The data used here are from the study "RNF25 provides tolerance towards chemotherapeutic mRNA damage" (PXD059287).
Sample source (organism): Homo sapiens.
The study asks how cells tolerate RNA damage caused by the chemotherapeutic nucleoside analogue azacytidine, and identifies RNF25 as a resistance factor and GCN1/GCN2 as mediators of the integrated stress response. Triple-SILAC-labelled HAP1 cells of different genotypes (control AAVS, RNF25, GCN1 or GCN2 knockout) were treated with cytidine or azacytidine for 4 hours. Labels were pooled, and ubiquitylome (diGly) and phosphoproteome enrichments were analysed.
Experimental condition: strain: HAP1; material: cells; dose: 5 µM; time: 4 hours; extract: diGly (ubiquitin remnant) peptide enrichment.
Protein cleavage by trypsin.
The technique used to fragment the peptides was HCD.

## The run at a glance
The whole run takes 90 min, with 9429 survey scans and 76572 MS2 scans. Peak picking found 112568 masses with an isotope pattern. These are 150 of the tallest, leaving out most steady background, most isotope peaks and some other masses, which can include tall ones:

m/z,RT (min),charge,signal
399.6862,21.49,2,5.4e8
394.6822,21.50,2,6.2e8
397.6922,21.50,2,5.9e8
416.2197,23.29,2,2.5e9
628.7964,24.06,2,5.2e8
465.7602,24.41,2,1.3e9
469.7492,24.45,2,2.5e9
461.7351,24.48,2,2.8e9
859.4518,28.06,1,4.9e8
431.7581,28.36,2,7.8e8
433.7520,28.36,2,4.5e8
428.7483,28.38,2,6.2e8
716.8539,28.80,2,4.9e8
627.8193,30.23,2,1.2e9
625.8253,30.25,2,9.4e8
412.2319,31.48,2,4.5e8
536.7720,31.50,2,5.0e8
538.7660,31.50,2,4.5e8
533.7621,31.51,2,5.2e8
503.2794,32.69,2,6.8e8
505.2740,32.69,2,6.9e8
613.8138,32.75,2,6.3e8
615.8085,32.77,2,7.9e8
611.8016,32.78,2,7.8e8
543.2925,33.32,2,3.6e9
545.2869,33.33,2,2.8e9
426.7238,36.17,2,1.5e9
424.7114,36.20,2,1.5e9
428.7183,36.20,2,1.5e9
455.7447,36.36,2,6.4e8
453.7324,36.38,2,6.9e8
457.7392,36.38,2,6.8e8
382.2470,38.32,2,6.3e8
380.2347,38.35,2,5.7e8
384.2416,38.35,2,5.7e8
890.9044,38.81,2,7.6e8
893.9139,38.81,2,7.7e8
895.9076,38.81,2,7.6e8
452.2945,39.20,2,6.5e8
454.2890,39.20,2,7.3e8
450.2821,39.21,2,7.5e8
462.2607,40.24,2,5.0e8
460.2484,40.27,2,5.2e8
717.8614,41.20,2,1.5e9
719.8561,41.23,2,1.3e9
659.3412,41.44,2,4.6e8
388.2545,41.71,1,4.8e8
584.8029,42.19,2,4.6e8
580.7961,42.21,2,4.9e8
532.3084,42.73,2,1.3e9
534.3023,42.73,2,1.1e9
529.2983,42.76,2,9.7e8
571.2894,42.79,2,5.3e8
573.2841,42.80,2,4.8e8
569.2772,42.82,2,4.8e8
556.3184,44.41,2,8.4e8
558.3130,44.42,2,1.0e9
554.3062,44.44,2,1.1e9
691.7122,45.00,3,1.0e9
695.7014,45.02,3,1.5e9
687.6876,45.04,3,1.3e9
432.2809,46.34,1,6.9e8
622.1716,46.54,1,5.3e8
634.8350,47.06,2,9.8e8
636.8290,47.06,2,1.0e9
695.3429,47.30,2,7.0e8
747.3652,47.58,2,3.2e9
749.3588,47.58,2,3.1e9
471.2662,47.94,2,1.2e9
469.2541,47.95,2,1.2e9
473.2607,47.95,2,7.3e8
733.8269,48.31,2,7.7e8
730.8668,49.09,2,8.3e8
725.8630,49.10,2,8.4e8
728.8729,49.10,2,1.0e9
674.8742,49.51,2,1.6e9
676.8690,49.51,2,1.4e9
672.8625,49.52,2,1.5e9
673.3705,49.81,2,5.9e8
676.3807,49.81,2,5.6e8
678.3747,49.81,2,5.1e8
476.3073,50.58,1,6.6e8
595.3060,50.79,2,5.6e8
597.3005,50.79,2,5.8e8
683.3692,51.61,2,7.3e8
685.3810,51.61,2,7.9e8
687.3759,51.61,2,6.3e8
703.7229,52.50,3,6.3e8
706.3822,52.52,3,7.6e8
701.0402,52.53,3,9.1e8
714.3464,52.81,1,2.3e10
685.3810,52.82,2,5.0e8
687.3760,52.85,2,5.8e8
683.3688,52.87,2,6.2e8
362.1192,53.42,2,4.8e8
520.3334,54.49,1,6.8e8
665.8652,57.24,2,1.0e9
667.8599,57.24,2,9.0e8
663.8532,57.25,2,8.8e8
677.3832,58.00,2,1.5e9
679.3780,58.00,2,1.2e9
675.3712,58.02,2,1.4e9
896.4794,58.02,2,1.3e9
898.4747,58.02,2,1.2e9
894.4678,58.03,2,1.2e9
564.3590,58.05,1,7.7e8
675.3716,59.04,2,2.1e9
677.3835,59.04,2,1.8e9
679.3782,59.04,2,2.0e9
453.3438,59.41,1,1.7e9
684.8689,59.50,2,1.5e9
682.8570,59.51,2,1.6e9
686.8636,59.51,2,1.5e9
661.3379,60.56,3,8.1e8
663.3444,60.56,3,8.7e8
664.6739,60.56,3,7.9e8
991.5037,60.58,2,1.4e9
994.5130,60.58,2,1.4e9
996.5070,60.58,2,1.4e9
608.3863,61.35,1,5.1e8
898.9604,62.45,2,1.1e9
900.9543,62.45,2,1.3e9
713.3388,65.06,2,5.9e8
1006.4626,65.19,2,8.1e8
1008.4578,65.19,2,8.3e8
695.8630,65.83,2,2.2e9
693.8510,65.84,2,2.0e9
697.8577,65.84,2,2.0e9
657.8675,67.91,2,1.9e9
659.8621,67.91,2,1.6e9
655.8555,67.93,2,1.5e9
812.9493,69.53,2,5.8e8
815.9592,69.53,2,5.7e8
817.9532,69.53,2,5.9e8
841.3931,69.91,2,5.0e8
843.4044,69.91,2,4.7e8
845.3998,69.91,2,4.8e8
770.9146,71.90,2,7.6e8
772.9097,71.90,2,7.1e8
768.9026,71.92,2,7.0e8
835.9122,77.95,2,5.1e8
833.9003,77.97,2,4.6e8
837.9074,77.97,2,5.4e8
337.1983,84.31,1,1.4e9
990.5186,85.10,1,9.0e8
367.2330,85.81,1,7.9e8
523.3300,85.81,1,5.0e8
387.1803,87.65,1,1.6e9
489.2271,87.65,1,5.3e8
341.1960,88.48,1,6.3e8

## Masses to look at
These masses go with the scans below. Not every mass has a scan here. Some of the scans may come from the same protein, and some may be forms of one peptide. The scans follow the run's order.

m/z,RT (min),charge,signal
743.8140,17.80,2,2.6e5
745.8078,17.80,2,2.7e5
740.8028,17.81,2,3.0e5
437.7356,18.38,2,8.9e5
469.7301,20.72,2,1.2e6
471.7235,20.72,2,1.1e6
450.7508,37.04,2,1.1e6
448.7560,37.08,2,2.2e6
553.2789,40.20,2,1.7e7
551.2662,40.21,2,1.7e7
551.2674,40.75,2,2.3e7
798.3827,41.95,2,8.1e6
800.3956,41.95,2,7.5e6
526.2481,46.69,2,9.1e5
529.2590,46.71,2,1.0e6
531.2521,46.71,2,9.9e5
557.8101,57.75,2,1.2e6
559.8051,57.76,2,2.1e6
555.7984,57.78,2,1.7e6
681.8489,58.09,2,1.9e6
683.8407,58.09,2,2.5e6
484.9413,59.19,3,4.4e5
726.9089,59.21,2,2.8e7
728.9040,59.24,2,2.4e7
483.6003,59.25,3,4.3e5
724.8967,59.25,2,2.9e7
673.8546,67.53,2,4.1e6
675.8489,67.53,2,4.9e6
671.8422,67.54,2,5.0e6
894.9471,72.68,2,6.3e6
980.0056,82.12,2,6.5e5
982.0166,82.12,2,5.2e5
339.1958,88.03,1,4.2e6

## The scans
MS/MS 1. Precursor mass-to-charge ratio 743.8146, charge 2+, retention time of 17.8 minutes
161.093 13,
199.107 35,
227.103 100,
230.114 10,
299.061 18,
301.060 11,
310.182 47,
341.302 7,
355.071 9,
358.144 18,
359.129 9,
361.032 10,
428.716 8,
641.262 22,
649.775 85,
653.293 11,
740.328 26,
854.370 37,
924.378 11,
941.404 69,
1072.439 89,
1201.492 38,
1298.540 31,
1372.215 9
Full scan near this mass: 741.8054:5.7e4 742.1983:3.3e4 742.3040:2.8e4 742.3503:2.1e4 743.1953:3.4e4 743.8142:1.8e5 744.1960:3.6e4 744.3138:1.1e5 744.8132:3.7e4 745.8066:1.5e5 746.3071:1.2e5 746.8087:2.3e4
Proposed peptide: TSPEMSNSNNDER(+6), secure
Annotated peaks: 310.182 y2 | 653.293 y5 | 740.328 y6 | 854.370 y7 | 941.404 y8 | 1072.439 y9 | 1201.492 y10 | 1298.540 y11 | 649.775 y11^2 | 924.378 y8-NH3 | 641.262 y11-NH3^2 | 161.093 a2 | 199.107 PE-CO internal | 227.103 PE internal | 358.144 PEM internal

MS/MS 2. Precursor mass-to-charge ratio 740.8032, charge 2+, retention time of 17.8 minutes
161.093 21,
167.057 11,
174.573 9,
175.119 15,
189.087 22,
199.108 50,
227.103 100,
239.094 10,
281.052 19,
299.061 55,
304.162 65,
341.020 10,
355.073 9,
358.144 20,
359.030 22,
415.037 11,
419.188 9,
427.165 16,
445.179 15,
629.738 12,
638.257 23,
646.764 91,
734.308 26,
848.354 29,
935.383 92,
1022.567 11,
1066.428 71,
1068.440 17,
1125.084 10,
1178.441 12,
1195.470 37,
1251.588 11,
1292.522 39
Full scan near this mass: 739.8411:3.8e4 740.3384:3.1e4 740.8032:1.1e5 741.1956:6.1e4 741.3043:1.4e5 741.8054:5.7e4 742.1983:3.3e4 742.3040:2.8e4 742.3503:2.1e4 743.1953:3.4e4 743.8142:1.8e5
Compared with scan 1, this peptide measures about 6.02 Da lighter. Shifted by that mass: scan 1's y2 to 304.162, y6 to 734.308, y7 to 848.354, y8 to 935.383, y9 to 1066.428.
Proposed peptide: TSPEMSNSNNDER, secure
Annotated peaks: 175.119 y1 | 304.162 y2 | 419.188 y3 | 734.308 y6 | 848.354 y7 | 935.383 y8 | 1066.428 y9 | 1195.470 y10 | 1292.522 y11 | 646.764 y11^2 | 189.087 b2 | 1178.441 y10-NH3 | 638.257 y11-NH3^2 | 161.093 a2 | 199.108 PE-CO internal | 227.103 PE internal | 358.144 PEM internal | 445.179 SPEM internal

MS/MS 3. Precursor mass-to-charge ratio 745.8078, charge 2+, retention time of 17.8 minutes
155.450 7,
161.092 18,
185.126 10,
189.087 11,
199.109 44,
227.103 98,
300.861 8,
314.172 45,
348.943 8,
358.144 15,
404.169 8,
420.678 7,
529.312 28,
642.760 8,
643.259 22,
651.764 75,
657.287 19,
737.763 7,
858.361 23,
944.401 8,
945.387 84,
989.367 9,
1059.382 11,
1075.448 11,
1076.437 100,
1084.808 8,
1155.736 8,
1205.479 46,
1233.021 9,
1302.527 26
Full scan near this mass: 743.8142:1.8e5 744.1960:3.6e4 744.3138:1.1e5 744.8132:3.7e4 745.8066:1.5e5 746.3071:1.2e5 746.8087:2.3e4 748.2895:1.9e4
Compared with scan 2, this peptide measures about 10.01 Da heavier. The peaks in common include that scan's b2. Moved by the same mass: that scan's y1 to 185.126, y2 to 314.172, y7 to 858.361, y8 to 945.387, y9 to 1076.437.
Proposed peptide: TSPEMSNSNNDER(+10), secure
Annotated peaks: 185.126 y1 | 314.172 y2 | 657.287 y5 | 858.361 y7 | 945.387 y8 | 1076.437 y9 | 1205.479 y10 | 1302.527 y11 | 651.764 y11^2 | 189.087 b2 | 420.678 y7-H2O^2 | 642.760 y11-H2O^2 | 643.259 y11-NH3^2 | 161.092 a2 | 199.109 PE-CO internal | 227.103 PE internal | 358.144 PEM internal

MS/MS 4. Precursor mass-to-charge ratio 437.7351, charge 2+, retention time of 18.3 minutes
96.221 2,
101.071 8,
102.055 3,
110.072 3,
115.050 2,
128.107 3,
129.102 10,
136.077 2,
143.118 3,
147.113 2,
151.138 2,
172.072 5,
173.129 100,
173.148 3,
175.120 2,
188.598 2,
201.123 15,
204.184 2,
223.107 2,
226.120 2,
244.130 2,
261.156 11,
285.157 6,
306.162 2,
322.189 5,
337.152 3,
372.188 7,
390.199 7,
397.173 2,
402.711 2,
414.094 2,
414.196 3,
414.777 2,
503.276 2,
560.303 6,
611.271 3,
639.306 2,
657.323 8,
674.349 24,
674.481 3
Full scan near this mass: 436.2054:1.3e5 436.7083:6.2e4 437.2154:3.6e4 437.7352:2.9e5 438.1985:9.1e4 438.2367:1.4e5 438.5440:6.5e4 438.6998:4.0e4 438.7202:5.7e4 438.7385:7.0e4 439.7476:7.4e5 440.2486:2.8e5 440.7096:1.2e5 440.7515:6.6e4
Proposed peptide: TVNGIENK, secure
Annotated peaks: 147.113 y1 | 261.156 y2 | 390.199 y3 | 560.303 y5 | 674.349 y6 | 201.123 b2 | 372.188 b4 | 129.102 y1-H2O | 244.130 y2-NH3 | 657.323 y6-NH3 | 173.129 a2 | 172.072 NG internal | 285.157 NGI internal | 414.196 NGIE internal | 102.055 imm E

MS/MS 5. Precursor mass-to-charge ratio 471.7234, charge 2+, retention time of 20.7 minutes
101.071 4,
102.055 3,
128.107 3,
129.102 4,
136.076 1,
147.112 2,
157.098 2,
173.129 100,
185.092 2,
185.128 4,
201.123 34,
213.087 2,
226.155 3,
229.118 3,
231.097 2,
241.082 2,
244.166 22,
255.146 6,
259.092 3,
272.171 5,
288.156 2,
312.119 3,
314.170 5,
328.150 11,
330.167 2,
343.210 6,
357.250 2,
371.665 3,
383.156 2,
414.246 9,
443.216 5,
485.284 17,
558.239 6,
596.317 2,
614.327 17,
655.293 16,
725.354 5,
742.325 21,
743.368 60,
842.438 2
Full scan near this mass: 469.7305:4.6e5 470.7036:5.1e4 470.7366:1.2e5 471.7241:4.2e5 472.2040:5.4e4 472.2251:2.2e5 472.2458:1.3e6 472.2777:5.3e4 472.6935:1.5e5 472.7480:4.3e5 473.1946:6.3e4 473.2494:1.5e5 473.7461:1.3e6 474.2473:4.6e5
Proposed peptide: SLSPDEER(+10), secure
Annotated peaks: 185.128 y1 | 314.170 y2 | 443.216 y3 | 558.239 y4 | 655.293 y5 | 328.150 y5^2 | 742.325 y6 | 371.665 y6^2 | 201.123 b2 | 288.156 b3 | 173.129 a2 | 157.098 SP-CO internal | 185.092 SP internal | 213.087 PD internal | 231.097 EE-CO internal | 241.082 EE-H2O internal | 259.092 EE internal | 102.055 imm E

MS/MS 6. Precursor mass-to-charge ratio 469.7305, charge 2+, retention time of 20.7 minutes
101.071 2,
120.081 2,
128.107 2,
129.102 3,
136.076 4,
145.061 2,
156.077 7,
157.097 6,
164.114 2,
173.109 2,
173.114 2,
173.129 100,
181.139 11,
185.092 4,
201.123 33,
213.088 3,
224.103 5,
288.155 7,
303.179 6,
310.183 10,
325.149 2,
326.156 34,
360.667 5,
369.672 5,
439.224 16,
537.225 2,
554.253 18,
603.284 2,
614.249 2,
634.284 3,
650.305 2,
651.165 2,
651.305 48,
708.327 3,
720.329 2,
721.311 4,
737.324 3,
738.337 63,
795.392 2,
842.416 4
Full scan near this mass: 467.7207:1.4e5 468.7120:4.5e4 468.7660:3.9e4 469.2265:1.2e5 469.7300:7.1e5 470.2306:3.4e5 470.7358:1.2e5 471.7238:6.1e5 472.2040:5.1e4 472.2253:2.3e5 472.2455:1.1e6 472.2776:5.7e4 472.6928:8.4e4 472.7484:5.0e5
Relative to scan 5, the neutral mass is about 3.99 Da lighter. Shared peaks include that scan's b2 and b3. Moved by the same mass: scan 5's y1 to 181.139, y2 to 310.183, y3 to 439.224, y4 to 554.253, y5 to 651.305.
Proposed peptide: SLSPDEER(+6), secure
Annotated peaks: 181.139 y1 | 310.183 y2 | 439.224 y3 | 554.253 y4 | 651.305 y5 | 326.156 y5^2 | 738.337 y6 | 369.672 y6^2 | 201.123 b2 | 288.155 b3 | 164.114 y1-NH3 | 537.225 y4-NH3 | 634.284 y5-NH3 | 720.329 y6-H2O | 721.311 y6-NH3 | 360.667 y6-H2O^2 | 173.129 a2 | 157.097 SP-CO internal | 185.092 SP internal | 213.088 PD internal

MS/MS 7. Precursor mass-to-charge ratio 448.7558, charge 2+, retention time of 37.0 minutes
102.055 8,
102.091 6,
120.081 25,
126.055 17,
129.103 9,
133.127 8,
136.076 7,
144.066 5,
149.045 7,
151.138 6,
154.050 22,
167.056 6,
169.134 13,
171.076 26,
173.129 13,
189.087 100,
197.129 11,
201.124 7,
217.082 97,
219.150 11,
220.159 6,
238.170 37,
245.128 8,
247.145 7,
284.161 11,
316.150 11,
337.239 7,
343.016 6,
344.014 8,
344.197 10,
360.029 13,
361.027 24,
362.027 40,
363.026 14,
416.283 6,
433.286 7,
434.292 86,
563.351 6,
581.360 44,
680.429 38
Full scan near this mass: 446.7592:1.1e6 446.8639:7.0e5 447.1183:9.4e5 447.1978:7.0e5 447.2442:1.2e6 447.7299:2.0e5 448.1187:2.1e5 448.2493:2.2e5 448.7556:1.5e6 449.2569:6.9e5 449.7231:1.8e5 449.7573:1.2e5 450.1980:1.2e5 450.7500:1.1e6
Proposed peptide: SEVFPVSK(+4), secure
Annotated peaks: 151.138 y1 | 238.170 y2 | 337.239 y3 | 434.292 y4 | 581.360 y5 | 680.429 y6 | 217.082 b2 | 316.150 b3 | 133.127 y1-H2O | 220.159 y2-H2O | 416.283 y4-H2O | 563.351 y5-H2O | 189.087 a2 | 169.134 PV-CO internal | 197.129 PV internal | 219.150 VF-CO internal | 245.128 FP internal | 247.145 VF internal | 284.161 PVS internal | 344.197 VFP internal | 102.055 imm E | 120.081 imm F

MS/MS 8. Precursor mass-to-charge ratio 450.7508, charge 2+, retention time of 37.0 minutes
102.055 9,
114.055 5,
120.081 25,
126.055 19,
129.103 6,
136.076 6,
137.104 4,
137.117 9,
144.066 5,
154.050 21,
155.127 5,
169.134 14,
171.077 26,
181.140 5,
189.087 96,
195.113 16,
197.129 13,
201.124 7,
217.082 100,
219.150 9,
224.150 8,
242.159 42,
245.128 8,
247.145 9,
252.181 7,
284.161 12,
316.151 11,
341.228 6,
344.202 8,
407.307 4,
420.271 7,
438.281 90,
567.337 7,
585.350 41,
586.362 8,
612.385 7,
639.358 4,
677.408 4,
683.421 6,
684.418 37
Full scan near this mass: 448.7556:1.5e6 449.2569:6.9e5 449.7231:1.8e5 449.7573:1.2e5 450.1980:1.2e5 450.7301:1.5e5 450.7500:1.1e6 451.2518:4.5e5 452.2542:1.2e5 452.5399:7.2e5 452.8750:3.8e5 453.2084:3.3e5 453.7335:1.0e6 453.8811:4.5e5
Relative to scan 7, this peptide measures about 3.99 Da heavier. Recurring here: that scan's b2 and b3. Shifted by that mass: scan 7's y1 to 155.127, y2 to 242.159, y3 to 341.228, y4 to 438.281, y5 to 585.350.
Proposed peptide: SEVFPVSK(+8), secure
Annotated peaks: 155.127 y1 | 242.159 y2 | 341.228 y3 | 438.281 y4 | 585.350 y5 | 684.418 y6 | 217.082 b2 | 316.151 b3 | 137.117 y1-H2O | 224.150 y2-H2O | 420.271 y4-H2O | 567.337 y5-H2O | 189.087 a2 | 169.134 PV-CO internal | 197.129 PV internal | 219.150 VF-CO internal | 245.128 FP internal | 247.145 VF internal | 284.161 PVS internal | 102.055 imm E | 120.081 imm F

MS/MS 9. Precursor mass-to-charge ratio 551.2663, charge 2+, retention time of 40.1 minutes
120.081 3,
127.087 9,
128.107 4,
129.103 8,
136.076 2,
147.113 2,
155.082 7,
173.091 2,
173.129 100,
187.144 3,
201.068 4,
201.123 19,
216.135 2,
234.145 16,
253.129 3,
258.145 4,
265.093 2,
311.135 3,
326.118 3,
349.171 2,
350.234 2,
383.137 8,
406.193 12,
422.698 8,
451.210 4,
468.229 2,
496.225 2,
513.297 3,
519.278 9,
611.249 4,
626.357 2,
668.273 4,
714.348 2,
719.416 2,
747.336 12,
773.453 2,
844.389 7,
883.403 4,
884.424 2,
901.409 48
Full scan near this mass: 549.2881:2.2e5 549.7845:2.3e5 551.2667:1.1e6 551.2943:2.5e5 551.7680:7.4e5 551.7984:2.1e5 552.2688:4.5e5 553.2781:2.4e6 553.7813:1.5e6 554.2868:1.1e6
Proposed peptide: TVGPC[+125.0477]LGDSK, probable
Annotated peaks: 147.113 y1 | 234.145 y2 | 349.171 y3 | 406.193 y4 | 519.278 y5 | 747.336 y6 | 844.389 y7 | 422.698 y7^2 | 901.409 y8 | 451.210 y8^2 | 201.123 b2 | 258.145 b3 | 129.103 y1-H2O | 216.135 y2-H2O | 883.403 y8-H2O | 173.129 a2 | 127.087 GP-CO internal | 155.082 GP internal | 326.118 PC[+125.0477] internal | 383.137 GPC[+125.0477] internal | 496.225 GPC[+125.0477]L internal | 611.249 PC[+125.0477]LGD internal

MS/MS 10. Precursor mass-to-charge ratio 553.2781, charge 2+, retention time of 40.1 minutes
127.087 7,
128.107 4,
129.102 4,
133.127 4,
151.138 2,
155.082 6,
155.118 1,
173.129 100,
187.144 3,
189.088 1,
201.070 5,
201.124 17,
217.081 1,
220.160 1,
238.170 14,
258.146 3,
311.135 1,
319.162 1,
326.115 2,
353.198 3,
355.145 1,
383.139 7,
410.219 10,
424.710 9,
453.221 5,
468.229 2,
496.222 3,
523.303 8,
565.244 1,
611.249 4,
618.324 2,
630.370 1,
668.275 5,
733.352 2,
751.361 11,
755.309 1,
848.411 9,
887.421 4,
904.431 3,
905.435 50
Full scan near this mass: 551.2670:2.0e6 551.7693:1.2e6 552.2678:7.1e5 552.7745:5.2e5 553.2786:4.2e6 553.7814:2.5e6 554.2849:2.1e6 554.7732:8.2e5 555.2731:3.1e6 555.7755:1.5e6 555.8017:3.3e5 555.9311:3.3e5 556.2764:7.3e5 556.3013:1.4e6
Against scan 9, this peptide measures about 4.02 Da heavier. Recurring here: scan 9's b2 and b3. Moved by the same mass: that scan's y1 to 151.138, y2 to 238.170, y3 to 353.198, y4 to 410.219, y5 to 523.303.
Proposed peptide: TVGPC[+125.0477]LGDSK[+4.0251], probable
Annotated peaks: 151.138 y1 | 238.170 y2 | 353.198 y3 | 410.219 y4 | 523.303 y5 | 751.361 y6 | 848.411 y7 | 424.710 y7^2 | 905.435 y8 | 453.221 y8^2 | 201.124 b2 | 258.146 b3 | 133.127 y1-H2O | 220.160 y2-H2O | 733.352 y6-H2O | 887.421 y8-H2O | 565.244 b5-H2O | 173.129 a2 | 127.087 GP-CO internal | 155.082 GP internal | 326.115 PC[+125.0477] internal | 383.139 GPC[+125.0477] internal | 496.222 GPC[+125.0477]L internal | 611.249 PC[+125.0477]LGD internal

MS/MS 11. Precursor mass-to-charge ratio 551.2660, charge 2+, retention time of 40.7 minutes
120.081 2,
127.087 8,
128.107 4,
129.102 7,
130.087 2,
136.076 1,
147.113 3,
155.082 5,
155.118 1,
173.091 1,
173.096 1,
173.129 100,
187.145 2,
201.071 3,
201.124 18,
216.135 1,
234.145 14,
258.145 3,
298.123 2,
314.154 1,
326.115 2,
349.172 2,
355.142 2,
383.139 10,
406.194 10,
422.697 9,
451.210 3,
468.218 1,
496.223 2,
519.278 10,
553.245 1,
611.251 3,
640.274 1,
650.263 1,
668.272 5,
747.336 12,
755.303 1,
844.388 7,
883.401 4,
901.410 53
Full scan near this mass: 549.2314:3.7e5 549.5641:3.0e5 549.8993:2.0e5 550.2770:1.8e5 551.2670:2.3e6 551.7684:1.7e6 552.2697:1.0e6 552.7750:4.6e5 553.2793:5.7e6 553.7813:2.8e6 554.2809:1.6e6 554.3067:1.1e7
The same precursor as scan 9. The peaks in common include that scan's y3, y4, y5, y6, y7, y7^2, y8 and y8^2.
Proposed peptide: TVGPC[+125.0477]LGDSK, probable
Annotated peaks: 147.113 y1 | 234.145 y2 | 349.172 y3 | 406.194 y4 | 519.278 y5 | 747.336 y6 | 844.388 y7 | 422.697 y7^2 | 901.410 y8 | 451.210 y8^2 | 201.124 b2 | 258.145 b3 | 129.102 y1-H2O | 130.087 y1-NH3 | 216.135 y2-H2O | 883.401 y8-H2O | 173.129 a2 | 127.087 GP-CO internal | 155.082 GP internal | 298.123 PC[+125.0477]-CO internal | 326.115 PC[+125.0477] internal | 383.139 GPC[+125.0477] internal | 496.223 GPC[+125.0477]L internal | 611.251 PC[+125.0477]LGD internal

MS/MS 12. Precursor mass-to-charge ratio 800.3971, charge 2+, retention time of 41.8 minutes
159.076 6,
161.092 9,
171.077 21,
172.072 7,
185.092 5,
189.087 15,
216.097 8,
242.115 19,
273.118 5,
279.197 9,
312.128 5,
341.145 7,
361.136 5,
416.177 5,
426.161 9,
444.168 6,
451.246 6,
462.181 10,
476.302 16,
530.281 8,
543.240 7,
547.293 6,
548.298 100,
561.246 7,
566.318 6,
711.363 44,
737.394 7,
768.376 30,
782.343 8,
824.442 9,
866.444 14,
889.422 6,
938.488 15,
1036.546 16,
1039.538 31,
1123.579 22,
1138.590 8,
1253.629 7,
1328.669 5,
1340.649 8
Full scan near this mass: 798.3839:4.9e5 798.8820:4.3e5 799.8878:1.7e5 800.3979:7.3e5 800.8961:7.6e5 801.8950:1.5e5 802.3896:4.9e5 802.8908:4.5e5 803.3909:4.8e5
Proposed peptide: TSASDVTNIYPGDAGK(+4), secure
Annotated peaks: 279.197 y3 | 451.246 y5 | 548.298 y6 | 711.363 y7 | 824.442 y8 | 938.488 y9 | 1039.538 y10 | 1138.590 y11 | 1253.629 y12 | 1340.649 y13 | 189.087 b2 | 462.181 b5 | 561.246 b6 | 889.422 b9 | 530.281 y6-H2O | 171.077 b2-H2O | 242.115 b3-H2O | 444.168 b5-H2O | 543.240 b6-H2O | 161.092 a2 | 159.076 SA internal | 216.097 TN internal | 341.145 PGDA internal | 361.136 SASD internal

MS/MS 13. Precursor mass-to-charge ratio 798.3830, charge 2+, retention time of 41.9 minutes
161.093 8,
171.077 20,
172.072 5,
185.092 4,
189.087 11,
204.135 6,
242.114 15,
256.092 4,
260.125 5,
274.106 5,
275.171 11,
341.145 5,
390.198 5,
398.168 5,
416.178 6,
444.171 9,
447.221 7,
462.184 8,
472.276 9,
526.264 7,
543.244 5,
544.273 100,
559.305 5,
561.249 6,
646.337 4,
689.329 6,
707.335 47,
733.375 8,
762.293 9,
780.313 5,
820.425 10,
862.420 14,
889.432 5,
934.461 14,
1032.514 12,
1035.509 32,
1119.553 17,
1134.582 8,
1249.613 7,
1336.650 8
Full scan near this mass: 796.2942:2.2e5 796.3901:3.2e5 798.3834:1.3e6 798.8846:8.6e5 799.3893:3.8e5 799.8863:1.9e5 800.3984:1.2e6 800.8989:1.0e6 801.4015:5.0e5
Against scan 12, this peptide measures about 4.03 Da lighter. Shared peaks include that scan's b2, b5, b6 and b9. Moved by the same mass: scan 12's y3 to 275.171, y5 to 447.221, y6 to 544.273, y7 to 707.335, y8 to 820.425.
Proposed peptide: TSASDVTNIYPGDAGK, secure
Annotated peaks: 204.135 y2 | 275.171 y3 | 390.198 y4 | 447.221 y5 | 544.273 y6 | 707.335 y7 | 820.425 y8 | 934.461 y9 | 1035.509 y10 | 1134.582 y11 | 1249.613 y12 | 1336.650 y13 | 189.087 b2 | 260.125 b3 | 462.184 b5 | 561.249 b6 | 889.432 b9 | 526.264 y6-H2O | 689.329 y7-H2O | 171.077 b2-H2O | 242.114 b3-H2O | 444.171 b5-H2O | 543.244 b6-H2O | 161.093 a2 | 256.092 ASD-H2O internal | 274.106 ASD internal | 341.145 PGDA internal | 398.168 PGDAG internal

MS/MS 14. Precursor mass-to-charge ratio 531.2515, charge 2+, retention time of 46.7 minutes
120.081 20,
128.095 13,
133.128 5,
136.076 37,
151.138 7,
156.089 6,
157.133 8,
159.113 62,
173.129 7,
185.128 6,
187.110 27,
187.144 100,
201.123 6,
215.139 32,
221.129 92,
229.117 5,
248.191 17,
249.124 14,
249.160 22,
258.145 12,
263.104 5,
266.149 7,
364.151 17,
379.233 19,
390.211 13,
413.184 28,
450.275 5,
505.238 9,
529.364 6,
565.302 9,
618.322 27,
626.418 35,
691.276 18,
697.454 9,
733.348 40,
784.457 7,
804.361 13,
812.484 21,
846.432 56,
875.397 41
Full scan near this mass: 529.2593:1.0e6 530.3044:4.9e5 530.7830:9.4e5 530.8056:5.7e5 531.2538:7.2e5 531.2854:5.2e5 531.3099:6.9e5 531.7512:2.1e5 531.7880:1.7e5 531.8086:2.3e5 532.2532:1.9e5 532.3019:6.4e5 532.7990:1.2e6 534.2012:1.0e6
Proposed peptide: SVALYDC[+125.0477]R[+10.0083], favoured
Annotated peaks: 185.128 y1 | 413.184 y2 | 691.276 y4 | 804.361 y5 | 875.397 y6 | 187.110 b2 | 258.145 b3 | 159.113 a2 | 136.076 imm Y

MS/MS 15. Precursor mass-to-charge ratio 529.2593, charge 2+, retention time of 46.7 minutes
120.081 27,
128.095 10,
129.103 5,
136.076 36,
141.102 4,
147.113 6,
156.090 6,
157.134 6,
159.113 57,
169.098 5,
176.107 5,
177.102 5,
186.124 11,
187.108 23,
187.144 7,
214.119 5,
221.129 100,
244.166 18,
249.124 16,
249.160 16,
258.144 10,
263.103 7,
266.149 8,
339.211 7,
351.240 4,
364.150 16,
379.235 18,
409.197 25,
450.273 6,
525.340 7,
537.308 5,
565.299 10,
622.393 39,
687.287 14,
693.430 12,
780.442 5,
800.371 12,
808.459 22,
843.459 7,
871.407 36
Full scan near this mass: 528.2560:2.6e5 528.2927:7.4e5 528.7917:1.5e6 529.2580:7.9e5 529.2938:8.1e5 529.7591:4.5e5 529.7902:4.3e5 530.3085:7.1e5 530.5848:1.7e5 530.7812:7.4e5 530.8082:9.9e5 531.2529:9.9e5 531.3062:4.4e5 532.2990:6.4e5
Proposed peptide: SVALYDC[+125.0477]R[+6.0201], favoured
Annotated peaks: 409.197 y2 | 687.287 y4 | 800.371 y5 | 871.407 y6 | 187.108 b2 | 258.144 b3 | 169.098 b2-H2O | 159.113 a2 | 136.076 imm Y

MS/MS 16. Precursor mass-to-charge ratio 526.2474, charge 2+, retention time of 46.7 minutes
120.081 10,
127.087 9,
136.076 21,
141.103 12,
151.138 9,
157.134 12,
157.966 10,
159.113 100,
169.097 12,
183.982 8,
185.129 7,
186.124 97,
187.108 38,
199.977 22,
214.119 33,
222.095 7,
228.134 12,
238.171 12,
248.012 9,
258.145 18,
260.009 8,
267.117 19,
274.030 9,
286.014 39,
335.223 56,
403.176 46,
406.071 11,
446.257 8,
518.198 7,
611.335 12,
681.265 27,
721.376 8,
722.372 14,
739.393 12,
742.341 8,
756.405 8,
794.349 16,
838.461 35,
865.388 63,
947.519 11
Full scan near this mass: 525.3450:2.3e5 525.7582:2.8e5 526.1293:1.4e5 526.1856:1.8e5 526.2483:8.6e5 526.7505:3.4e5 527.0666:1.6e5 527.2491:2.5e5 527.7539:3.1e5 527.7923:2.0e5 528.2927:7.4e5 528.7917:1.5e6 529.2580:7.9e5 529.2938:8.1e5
Proposed peptide: SVALYDC[+125.0477]R, probable
Annotated peaks: 403.176 y2 | 518.198 y3 | 681.265 y4 | 794.349 y5 | 865.388 y6 | 187.108 b2 | 258.145 b3 | 169.097 b2-H2O | 159.113 a2 | 136.076 imm Y

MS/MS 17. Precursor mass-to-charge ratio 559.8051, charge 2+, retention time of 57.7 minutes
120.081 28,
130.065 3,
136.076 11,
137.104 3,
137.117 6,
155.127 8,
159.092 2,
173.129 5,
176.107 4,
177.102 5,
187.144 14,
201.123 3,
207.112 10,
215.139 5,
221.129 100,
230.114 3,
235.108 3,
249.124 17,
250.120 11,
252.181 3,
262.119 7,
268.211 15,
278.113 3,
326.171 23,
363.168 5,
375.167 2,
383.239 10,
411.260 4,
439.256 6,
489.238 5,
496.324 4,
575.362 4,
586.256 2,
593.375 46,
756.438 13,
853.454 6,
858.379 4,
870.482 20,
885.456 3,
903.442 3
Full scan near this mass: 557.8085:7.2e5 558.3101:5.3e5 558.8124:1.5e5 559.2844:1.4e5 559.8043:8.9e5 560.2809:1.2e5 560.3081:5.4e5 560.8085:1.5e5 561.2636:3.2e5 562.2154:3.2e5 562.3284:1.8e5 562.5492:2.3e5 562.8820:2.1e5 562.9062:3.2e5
Proposed peptide: TFNYPLDLK(+8), secure
Annotated peaks: 155.127 y1 | 268.211 y2 | 383.239 y3 | 496.324 y4 | 593.375 y5 | 756.438 y6 | 870.482 y7 | 249.124 b2 | 363.168 b3 | 137.117 y1-H2O | 575.362 y5-H2O | 853.454 y7-NH3 | 221.129 a2 | 250.120 NY-CO internal | 262.119 FN internal | 278.113 NY internal | 326.171 PLD internal | 375.167 NYP internal | 439.256 PLDL internal | 489.238 YPLD internal | 120.081 imm F | 136.076 imm Y

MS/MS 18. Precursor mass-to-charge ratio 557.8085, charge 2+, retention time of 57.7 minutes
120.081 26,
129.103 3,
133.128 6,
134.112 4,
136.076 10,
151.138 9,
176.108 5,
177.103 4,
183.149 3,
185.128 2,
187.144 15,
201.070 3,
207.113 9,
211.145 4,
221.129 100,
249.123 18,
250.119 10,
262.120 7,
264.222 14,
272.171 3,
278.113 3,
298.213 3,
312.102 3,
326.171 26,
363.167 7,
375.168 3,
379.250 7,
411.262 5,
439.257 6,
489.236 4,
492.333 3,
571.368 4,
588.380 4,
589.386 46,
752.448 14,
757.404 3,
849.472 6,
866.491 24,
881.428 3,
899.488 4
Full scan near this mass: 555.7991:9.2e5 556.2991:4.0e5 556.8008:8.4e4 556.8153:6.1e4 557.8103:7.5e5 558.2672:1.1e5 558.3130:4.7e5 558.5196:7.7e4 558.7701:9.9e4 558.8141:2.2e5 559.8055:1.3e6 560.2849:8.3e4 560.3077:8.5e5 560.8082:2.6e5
Against scan 17, this peptide measures about 3.99 Da lighter. Shared peaks include that scan's b2 and b3. Shifted by that mass: that scan's y1 to 151.138, y2 to 264.222, y3 to 379.250, y4 to 492.333, y5 to 589.386.
Proposed peptide: TFNYPLDLK(+4), secure
Annotated peaks: 151.138 y1 | 264.222 y2 | 379.250 y3 | 492.333 y4 | 589.386 y5 | 752.448 y6 | 866.491 y7 | 249.123 b2 | 363.167 b3 | 133.128 y1-H2O | 134.112 y1-NH3 | 849.472 y7-NH3 | 221.129 a2 | 183.149 PL-CO internal | 211.145 PL internal | 250.119 NY-CO internal | 262.120 FN internal | 278.113 NY internal | 326.171 PLD internal | 375.168 NYP internal | 439.257 PLDL internal | 489.236 YPLD internal | 120.081 imm F | 136.076 imm Y

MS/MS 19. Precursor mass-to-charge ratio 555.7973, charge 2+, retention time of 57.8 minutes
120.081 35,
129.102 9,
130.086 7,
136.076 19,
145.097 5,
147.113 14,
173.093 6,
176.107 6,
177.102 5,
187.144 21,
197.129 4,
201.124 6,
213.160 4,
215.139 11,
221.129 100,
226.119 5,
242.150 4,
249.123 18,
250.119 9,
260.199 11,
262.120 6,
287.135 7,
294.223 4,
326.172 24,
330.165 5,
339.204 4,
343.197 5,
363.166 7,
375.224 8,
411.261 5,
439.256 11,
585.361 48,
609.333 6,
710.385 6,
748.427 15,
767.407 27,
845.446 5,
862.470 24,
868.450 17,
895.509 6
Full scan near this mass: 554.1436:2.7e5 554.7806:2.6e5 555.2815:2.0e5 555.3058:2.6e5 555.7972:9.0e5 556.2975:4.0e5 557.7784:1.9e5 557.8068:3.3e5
Against scan 18, the neutral mass is about 4.02 Da lighter. Shared peaks include that scan's b2 and b3. Shifted by that mass: that scan's y1 to 147.113, y2 to 260.199, y3 to 375.224, y5 to 585.361, y6 to 748.427.
Proposed peptide: TFNYPLDLK, secure
Annotated peaks: 147.113 y1 | 260.199 y2 | 375.224 y3 | 585.361 y5 | 748.427 y6 | 862.470 y7 | 249.123 b2 | 363.166 b3 | 129.102 y1-H2O | 130.086 y1-NH3 | 845.446 y7-NH3 | 221.129 a2 | 262.120 FN internal | 326.172 PLD internal | 439.256 PLDL internal | 120.081 imm F | 136.076 imm Y

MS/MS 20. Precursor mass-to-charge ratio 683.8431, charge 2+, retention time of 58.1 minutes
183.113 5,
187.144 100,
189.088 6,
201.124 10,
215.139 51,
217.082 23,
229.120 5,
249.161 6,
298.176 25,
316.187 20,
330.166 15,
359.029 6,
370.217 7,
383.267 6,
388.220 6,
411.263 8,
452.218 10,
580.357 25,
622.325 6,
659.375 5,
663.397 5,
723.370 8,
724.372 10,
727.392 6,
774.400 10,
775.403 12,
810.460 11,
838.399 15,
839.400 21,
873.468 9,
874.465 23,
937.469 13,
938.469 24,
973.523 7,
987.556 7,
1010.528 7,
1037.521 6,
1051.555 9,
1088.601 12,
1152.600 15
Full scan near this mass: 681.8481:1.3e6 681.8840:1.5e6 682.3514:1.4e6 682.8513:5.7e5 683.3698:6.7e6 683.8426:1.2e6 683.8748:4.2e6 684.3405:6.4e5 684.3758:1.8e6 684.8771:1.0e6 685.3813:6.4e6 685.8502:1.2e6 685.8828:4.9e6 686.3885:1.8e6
Proposed peptide: TDLYFM(ox)PLAGSK(+8), secure
Annotated peaks: 370.217 y4 | 580.357 y6 | 727.392 y7 | 874.465 y8 | 1037.521 y9 | 217.082 b2 | 330.166 b3 | 663.397 y7-CH4SO | 810.460 y8-CH4SO | 973.523 y9-CH4SO | 189.088 a2

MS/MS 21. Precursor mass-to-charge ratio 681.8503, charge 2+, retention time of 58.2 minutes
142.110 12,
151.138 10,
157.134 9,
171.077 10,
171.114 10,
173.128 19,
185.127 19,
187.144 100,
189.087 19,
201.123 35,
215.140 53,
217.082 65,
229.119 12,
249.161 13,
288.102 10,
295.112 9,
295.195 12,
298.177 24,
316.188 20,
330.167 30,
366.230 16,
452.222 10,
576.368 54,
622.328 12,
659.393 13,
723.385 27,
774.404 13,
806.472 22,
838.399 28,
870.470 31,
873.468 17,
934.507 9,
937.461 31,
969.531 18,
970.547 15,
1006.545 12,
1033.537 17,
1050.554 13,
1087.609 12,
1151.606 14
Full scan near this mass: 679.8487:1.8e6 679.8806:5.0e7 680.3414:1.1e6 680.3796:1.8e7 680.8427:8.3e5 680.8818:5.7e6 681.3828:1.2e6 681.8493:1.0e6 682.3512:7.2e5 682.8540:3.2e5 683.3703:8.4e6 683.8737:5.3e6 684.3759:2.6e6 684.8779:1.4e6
Against scan 20, this peptide measures about 3.99 Da lighter. Recurring here: scan 20's b2 and b3. Moved by the same mass: that scan's y4 to 366.230, y6 to 576.368, y8 to 870.470, y9 to 1033.537.
Proposed peptide: TDLYFM(ox)PLAGSK(+4), secure
Annotated peaks: 151.138 y1 | 295.195 y3 | 366.230 y4 | 576.368 y6 | 870.470 y8 | 1033.537 y9 | 217.082 b2 | 330.167 b3 | 806.472 y8-CH4SO | 969.531 y9-CH4SO | 622.328 y11-H2O^2 | 189.087 a2

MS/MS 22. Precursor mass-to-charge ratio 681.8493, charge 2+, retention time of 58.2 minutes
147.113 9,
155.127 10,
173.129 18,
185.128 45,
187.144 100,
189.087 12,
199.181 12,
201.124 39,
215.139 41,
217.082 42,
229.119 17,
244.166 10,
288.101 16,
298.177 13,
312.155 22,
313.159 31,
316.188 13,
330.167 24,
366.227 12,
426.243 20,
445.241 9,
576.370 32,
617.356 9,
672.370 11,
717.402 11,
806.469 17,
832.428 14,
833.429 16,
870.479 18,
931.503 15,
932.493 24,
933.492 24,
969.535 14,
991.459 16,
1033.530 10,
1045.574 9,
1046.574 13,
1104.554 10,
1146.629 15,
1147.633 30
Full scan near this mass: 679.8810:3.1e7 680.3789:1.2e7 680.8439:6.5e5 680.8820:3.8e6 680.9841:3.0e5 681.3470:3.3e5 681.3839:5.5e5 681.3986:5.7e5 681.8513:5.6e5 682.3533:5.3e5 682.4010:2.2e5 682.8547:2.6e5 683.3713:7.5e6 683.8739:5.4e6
Same precursor as scan 21 and at about the same time. Shared peaks include scan 21's b2, b3, y4, y6, y8 and y9.
Proposed peptide: TDLYFM(ox)PLAGSK(+4), favoured
Annotated peaks: 366.227 y4 | 576.370 y6 | 870.479 y8 | 1033.530 y9 | 1146.629 y10 | 217.082 b2 | 330.167 b3 | 806.469 y8-CH4SO | 969.535 y9-CH4SO | 312.155 b3-H2O | 189.087 a2

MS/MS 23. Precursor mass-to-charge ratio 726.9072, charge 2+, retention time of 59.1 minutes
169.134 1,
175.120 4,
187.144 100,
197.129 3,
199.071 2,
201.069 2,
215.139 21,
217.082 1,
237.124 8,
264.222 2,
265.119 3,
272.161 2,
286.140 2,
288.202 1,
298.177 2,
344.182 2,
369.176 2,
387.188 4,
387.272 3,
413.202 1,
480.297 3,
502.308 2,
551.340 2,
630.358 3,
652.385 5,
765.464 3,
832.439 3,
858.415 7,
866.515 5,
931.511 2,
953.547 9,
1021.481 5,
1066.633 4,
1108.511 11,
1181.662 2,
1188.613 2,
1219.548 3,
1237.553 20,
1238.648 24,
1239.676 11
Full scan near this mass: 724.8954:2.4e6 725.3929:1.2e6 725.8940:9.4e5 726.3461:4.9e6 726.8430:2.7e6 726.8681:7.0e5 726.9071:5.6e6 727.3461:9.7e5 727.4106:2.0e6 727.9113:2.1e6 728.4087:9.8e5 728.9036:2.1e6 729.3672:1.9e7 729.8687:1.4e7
Proposed peptide: TIGDLSTLTASEIK(+4), secure
Annotated peaks: 264.222 y2 | 480.297 y4 | 551.340 y5 | 652.385 y6 | 765.464 y7 | 866.515 y8 | 953.547 y9 | 1066.633 y10 | 1181.662 y11 | 215.139 b2 | 272.161 b3 | 387.188 b4 | 197.129 b2-H2O | 369.176 b4-H2O | 187.144 a2 | 199.071 SE-H2O internal | 217.082 SE internal | 286.140 IGD internal

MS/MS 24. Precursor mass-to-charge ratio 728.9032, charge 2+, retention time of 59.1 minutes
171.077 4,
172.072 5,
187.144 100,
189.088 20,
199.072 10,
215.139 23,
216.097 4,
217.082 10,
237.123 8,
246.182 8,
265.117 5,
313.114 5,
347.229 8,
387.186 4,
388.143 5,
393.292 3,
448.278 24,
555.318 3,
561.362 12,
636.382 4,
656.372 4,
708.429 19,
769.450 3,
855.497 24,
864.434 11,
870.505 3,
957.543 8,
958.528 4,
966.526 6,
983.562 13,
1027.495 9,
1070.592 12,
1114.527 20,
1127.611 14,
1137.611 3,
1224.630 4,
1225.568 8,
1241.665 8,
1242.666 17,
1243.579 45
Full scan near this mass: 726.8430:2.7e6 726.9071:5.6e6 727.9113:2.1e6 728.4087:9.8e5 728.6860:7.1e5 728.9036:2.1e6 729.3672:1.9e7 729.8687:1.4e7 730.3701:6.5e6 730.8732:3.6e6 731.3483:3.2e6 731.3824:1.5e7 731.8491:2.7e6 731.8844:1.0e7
Against scan 23, this peptide measures about 3.99 Da heavier. Shared peaks include scan 23's b2 and b4. Shifted by that mass: that scan's y5 to 555.318, y6 to 656.372, y7 to 769.450, y8 to 870.505, y9 to 957.543.
Proposed peptide: TIGDLSTLTASEIK(+8), secure
Annotated peaks: 555.318 y5 | 656.372 y6 | 769.450 y7 | 870.505 y8 | 957.543 y9 | 1242.666 y12 | 215.139 b2 | 387.186 b4 | 187.144 a2

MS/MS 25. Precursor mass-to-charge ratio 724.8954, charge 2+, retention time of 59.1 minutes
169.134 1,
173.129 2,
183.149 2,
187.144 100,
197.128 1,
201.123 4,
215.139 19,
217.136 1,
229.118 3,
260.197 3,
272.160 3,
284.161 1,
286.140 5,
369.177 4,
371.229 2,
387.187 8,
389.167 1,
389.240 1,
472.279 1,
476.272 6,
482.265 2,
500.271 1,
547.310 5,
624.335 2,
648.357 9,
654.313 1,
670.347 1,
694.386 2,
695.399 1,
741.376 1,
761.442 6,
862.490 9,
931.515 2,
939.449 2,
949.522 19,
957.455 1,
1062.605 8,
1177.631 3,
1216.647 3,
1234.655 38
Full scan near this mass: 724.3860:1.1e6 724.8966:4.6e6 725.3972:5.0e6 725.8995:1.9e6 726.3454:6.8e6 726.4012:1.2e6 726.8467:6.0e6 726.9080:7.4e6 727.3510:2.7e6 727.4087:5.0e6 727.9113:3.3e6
Compared with scan 23, the neutral mass is about 4.02 Da lighter. Recurring here: scan 23's b2, b3 and b4. Moved by the same mass: scan 23's y2 to 260.197, y4 to 476.272, y5 to 547.310, y6 to 648.357, y7 to 761.442.
Proposed peptide: TIGDLSTLTASEIK, secure
Annotated peaks: 260.197 y2 | 389.240 y3 | 476.272 y4 | 547.310 y5 | 648.357 y6 | 761.442 y7 | 862.490 y8 | 949.522 y9 | 1062.605 y10 | 1177.631 y11 | 1234.655 y12 | 215.139 b2 | 272.160 b3 | 387.187 b4 | 500.271 b5 | 371.229 y3-H2O | 931.515 y9-H2O | 1216.647 y12-H2O | 197.128 b2-H2O | 369.177 b4-H2O | 482.265 b5-H2O | 670.347 b7-H2O | 187.144 a2 | 472.279 a5 | 173.129 LS-CO internal | 201.123 LS internal | 229.118 DL internal | 286.140 IGD internal | 389.167 TASE internal

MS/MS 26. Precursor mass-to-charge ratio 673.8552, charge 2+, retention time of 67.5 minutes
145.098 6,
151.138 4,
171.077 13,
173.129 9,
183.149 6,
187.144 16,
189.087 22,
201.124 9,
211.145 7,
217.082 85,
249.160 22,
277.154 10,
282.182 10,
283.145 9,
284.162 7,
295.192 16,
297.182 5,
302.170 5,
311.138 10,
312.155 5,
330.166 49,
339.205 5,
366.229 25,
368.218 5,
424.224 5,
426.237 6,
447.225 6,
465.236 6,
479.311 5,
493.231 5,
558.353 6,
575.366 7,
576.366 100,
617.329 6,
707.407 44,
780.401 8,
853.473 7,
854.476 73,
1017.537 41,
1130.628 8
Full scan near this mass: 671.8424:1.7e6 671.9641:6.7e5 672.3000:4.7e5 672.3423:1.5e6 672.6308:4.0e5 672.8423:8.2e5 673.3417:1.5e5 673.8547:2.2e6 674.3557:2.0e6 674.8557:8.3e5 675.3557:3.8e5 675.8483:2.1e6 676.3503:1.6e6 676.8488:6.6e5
Relative to scan 21, this peptide measures about 15.99 Da lighter. Recurring here: that scan's b2, b3, y1, y3, y4 and y6. Moved by the same mass: that scan's y8 to 854.476, y9 to 1017.537.
Proposed peptide: TDLYFMPLAGSK(+4), secure
Annotated peaks: 151.138 y1 | 295.192 y3 | 366.229 y4 | 479.311 y5 | 576.366 y6 | 707.407 y7 | 854.476 y8 | 1017.537 y9 | 1130.628 y10 | 217.082 b2 | 330.166 b3 | 493.231 b4 | 558.353 y6-H2O | 312.155 b3-H2O | 189.087 a2 | 302.170 a3 | 465.236 a4 | 183.149 PL-CO internal | 211.145 PL internal | 249.160 LY-CO internal | 277.154 LY internal | 282.182 PLA internal | 283.145 YF-CO internal | 311.138 YF internal | 339.205 PLAG internal | 424.224 LYF internal | 426.237 PLAGS internal

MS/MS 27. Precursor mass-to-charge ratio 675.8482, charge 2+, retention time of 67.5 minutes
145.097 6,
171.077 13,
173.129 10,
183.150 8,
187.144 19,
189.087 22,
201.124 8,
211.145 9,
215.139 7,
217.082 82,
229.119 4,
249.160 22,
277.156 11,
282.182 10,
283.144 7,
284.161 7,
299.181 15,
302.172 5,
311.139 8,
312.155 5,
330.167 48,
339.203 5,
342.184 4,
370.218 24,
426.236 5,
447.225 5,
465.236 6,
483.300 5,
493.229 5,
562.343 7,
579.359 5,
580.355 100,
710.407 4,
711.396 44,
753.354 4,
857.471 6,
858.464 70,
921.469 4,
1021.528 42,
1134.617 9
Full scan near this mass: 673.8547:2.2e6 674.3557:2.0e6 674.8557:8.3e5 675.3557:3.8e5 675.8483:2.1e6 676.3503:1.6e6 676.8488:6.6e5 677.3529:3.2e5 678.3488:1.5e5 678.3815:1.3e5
Compared with scan 20, the neutral mass is about 15.99 Da lighter. The peaks in common include scan 20's b2, b3, y4 and y6. Shifted by that mass: scan 20's y7 to 711.396, y8 to 858.464, y9 to 1021.528.
Proposed peptide: TDLYFMPLAGSK(+8), secure
Annotated peaks: 299.181 y3 | 370.218 y4 | 483.300 y5 | 580.355 y6 | 711.396 y7 | 858.464 y8 | 1021.528 y9 | 1134.617 y10 | 217.082 b2 | 330.167 b3 | 493.229 b4 | 562.343 y6-H2O | 312.155 b3-H2O | 189.087 a2 | 302.172 a3 | 465.236 a4 | 183.150 PL-CO internal | 201.124 DL-CO internal | 211.145 PL internal | 229.119 DL internal | 249.160 LY-CO internal | 277.156 LY internal | 282.182 PLA internal | 283.144 YF-CO internal | 311.139 YF internal | 339.203 PLAG internal | 342.184 MPL internal | 426.236 PLAGS internal

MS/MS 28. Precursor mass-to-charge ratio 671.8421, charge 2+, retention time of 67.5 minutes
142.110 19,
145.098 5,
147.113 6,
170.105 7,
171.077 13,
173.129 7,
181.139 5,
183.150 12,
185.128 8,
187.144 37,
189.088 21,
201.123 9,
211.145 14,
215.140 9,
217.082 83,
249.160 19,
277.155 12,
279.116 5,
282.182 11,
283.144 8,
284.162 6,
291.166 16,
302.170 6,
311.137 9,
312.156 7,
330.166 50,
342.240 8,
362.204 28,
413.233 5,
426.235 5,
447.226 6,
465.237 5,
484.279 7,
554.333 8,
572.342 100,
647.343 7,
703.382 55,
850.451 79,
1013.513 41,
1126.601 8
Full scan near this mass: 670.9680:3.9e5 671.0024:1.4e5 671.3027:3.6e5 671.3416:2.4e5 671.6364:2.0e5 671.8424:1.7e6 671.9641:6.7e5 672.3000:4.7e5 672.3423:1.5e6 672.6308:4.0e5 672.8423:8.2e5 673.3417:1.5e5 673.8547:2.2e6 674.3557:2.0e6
Compared with scan 26, the neutral mass is about 4.03 Da lighter. The peaks in common include that scan's b2 and b3. Moved by the same mass: that scan's y1 to 147.113, y3 to 291.166, y4 to 362.204, y6 to 572.342, y7 to 703.382.
Proposed peptide: TDLYFMPLAGSK, secure
Annotated peaks: 147.113 y1 | 291.166 y3 | 362.204 y4 | 572.342 y6 | 703.382 y7 | 850.451 y8 | 1013.513 y9 | 1126.601 y10 | 217.082 b2 | 330.166 b3 | 554.333 y6-H2O | 312.156 b3-H2O | 189.088 a2 | 302.170 a3 | 183.150 PL-CO internal | 185.128 LA internal | 211.145 PL internal | 249.160 LY-CO internal | 277.155 LY internal | 279.116 FM internal | 282.182 PLA internal | 283.144 YF-CO internal | 311.137 YF internal | 426.235 PLAGS internal

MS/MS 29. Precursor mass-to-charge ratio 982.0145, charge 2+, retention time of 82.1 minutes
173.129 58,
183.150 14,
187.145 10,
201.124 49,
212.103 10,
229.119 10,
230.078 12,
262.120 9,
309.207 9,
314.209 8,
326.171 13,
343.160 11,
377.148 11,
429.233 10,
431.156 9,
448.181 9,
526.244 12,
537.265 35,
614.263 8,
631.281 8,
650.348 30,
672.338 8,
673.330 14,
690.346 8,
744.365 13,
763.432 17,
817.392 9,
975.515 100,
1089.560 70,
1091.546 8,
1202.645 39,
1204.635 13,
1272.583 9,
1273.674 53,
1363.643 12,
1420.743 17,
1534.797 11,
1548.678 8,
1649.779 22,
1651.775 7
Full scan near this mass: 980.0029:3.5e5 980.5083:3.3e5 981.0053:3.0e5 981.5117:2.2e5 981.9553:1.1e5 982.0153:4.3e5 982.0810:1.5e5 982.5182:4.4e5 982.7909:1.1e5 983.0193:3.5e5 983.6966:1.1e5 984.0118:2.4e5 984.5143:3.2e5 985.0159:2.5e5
Proposed peptide: SLIDNFALNPDILC[+125.0477]SAK[+4.0251], probable
Annotated peaks: 309.207 y3 | 537.265 y4 | 650.348 y5 | 763.432 y6 | 975.515 y8 | 1089.560 y9 | 1202.645 y10 | 1273.674 y11 | 1420.743 y12 | 1534.797 y13 | 201.124 b2 | 314.209 b3 | 429.233 b4 | 690.346 b6 | 526.244 b5-NH3 | 672.338 b6-H2O | 744.365 b7-NH3 | 173.129 a2 | 212.103 NP internal | 229.119 ID internal | 230.078 DN internal | 262.120 NF internal | 326.171 PDI internal | 343.160 IDN internal | 377.148 DNF internal | 448.181 DNFA internal

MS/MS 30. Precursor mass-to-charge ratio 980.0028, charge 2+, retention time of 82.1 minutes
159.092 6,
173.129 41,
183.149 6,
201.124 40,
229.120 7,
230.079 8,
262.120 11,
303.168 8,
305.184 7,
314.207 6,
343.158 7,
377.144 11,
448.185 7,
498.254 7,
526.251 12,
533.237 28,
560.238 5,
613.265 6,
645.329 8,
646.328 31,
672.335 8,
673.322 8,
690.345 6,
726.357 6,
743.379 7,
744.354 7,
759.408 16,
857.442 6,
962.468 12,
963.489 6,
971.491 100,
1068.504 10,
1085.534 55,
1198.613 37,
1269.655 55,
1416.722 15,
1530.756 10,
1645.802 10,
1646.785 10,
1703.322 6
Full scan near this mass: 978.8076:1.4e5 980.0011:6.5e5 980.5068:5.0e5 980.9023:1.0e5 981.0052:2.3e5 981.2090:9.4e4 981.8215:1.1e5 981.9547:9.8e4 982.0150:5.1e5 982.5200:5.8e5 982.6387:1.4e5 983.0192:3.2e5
Relative to scan 29, this peptide measures about 4.02 Da lighter. The peaks in common include that scan's b2, b3 and b6. Moved by the same mass: that scan's y3 to 305.184, y4 to 533.237, y5 to 646.328, y6 to 759.408, y8 to 971.491.
Proposed peptide: SLIDNFALNPDILC[+125.0477]SAK, probable
Annotated peaks: 305.184 y3 | 533.237 y4 | 646.328 y5 | 759.408 y6 | 971.491 y8 | 1085.534 y9 | 1198.613 y10 | 1269.655 y11 | 1416.722 y12 | 1530.756 y13 | 1645.802 y14 | 201.124 b2 | 314.207 b3 | 690.345 b6 | 1068.504 y9-NH3 | 526.251 b5-NH3 | 672.335 b6-H2O | 673.322 b6-NH3 | 743.379 b7-H2O | 744.354 b7-NH3 | 857.442 b8-NH3 | 173.129 a2 | 229.120 ID internal | 230.079 DN internal | 262.120 NF internal | 377.144 DNF internal | 448.185 DNFA internal

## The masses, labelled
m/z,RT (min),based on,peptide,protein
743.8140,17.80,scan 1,TSPEMSNSNNDER(+6),RIF1
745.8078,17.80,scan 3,TSPEMSNSNNDER(+10),RIF1
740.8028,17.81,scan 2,TSPEMSNSNNDER,RIF1
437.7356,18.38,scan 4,TVNGIENK,RIF1
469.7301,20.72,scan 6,SLSPDEER(+6),RIF1
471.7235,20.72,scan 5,SLSPDEER(+10),RIF1
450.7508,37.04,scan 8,SEVFPVSK(+8),RIF1
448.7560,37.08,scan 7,SEVFPVSK(+4),RIF1
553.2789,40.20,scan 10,TVGPC[+125.0477]LGDSK[+4.0251],RIF1
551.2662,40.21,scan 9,TVGPC[+125.0477]LGDSK,RIF1
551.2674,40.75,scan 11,TVGPC[+125.0477]LGDSK,RIF1
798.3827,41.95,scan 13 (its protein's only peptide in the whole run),TSASDVTNIYPGDAGK,RAB3GAP1 (rests on one peptide)
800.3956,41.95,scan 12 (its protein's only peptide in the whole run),TSASDVTNIYPGDAGK(+4),RAB3GAP1 (rests on one peptide)
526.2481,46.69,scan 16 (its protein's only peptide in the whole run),SVALYDC[+125.0477]R,PWP1 (rests on one peptide)
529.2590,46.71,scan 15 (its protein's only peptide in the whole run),SVALYDC[+125.0477]R[+6.0201] (uncertain),"PWP1, if the peptide is right (rests on one peptide)"
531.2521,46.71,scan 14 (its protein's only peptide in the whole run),SVALYDC[+125.0477]R[+10.0083] (uncertain),"PWP1, if the peptide is right (rests on one peptide)"
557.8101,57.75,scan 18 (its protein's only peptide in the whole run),TFNYPLDLK(+4),ZNF791 (rests on one peptide)
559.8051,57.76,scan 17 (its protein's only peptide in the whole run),TFNYPLDLK(+8),ZNF791 (rests on one peptide)
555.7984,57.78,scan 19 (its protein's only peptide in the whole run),TFNYPLDLK,ZNF791 (rests on one peptide)
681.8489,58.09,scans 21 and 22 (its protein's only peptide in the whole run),TDLYFM(ox)PLAGSK(+4),RERE (rests on one peptide)
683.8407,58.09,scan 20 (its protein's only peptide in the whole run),TDLYFM(ox)PLAGSK(+8),RERE (rests on one peptide)
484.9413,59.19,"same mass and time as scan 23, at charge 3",TIGDLSTLTASEIK(+4),RIF1
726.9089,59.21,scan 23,TIGDLSTLTASEIK(+4),RIF1
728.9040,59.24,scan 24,TIGDLSTLTASEIK(+8),RIF1
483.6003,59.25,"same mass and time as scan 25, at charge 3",TIGDLSTLTASEIK,RIF1
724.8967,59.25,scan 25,TIGDLSTLTASEIK,RIF1
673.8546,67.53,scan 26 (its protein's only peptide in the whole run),TDLYFMPLAGSK(+4),RERE (rests on one peptide)
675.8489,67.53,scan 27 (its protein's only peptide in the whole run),TDLYFMPLAGSK(+8),RERE (rests on one peptide)
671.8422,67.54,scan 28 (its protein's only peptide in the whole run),TDLYFMPLAGSK,RERE (rests on one peptide)
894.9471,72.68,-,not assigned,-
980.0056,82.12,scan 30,SLIDNFALNPDILC[+125.0477]SAK,RIF1
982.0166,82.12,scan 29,SLIDNFALNPDILC[+125.0477]SAK[+4.0251],RIF1
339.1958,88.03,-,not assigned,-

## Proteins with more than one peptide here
- Scans 1, 2, 3, 4, 5, 6, 7, 8, 9, 10, 11, 23, 24, 25, 29 and 30: 7 peptides of Telomere-associated protein RIF1 (RIF1, Q5UIP0). These scans cover residues 299-315, 540-547, 1161-1173, 1861-1870, 2329-2342 and 2383-2398 of its 2472 residues.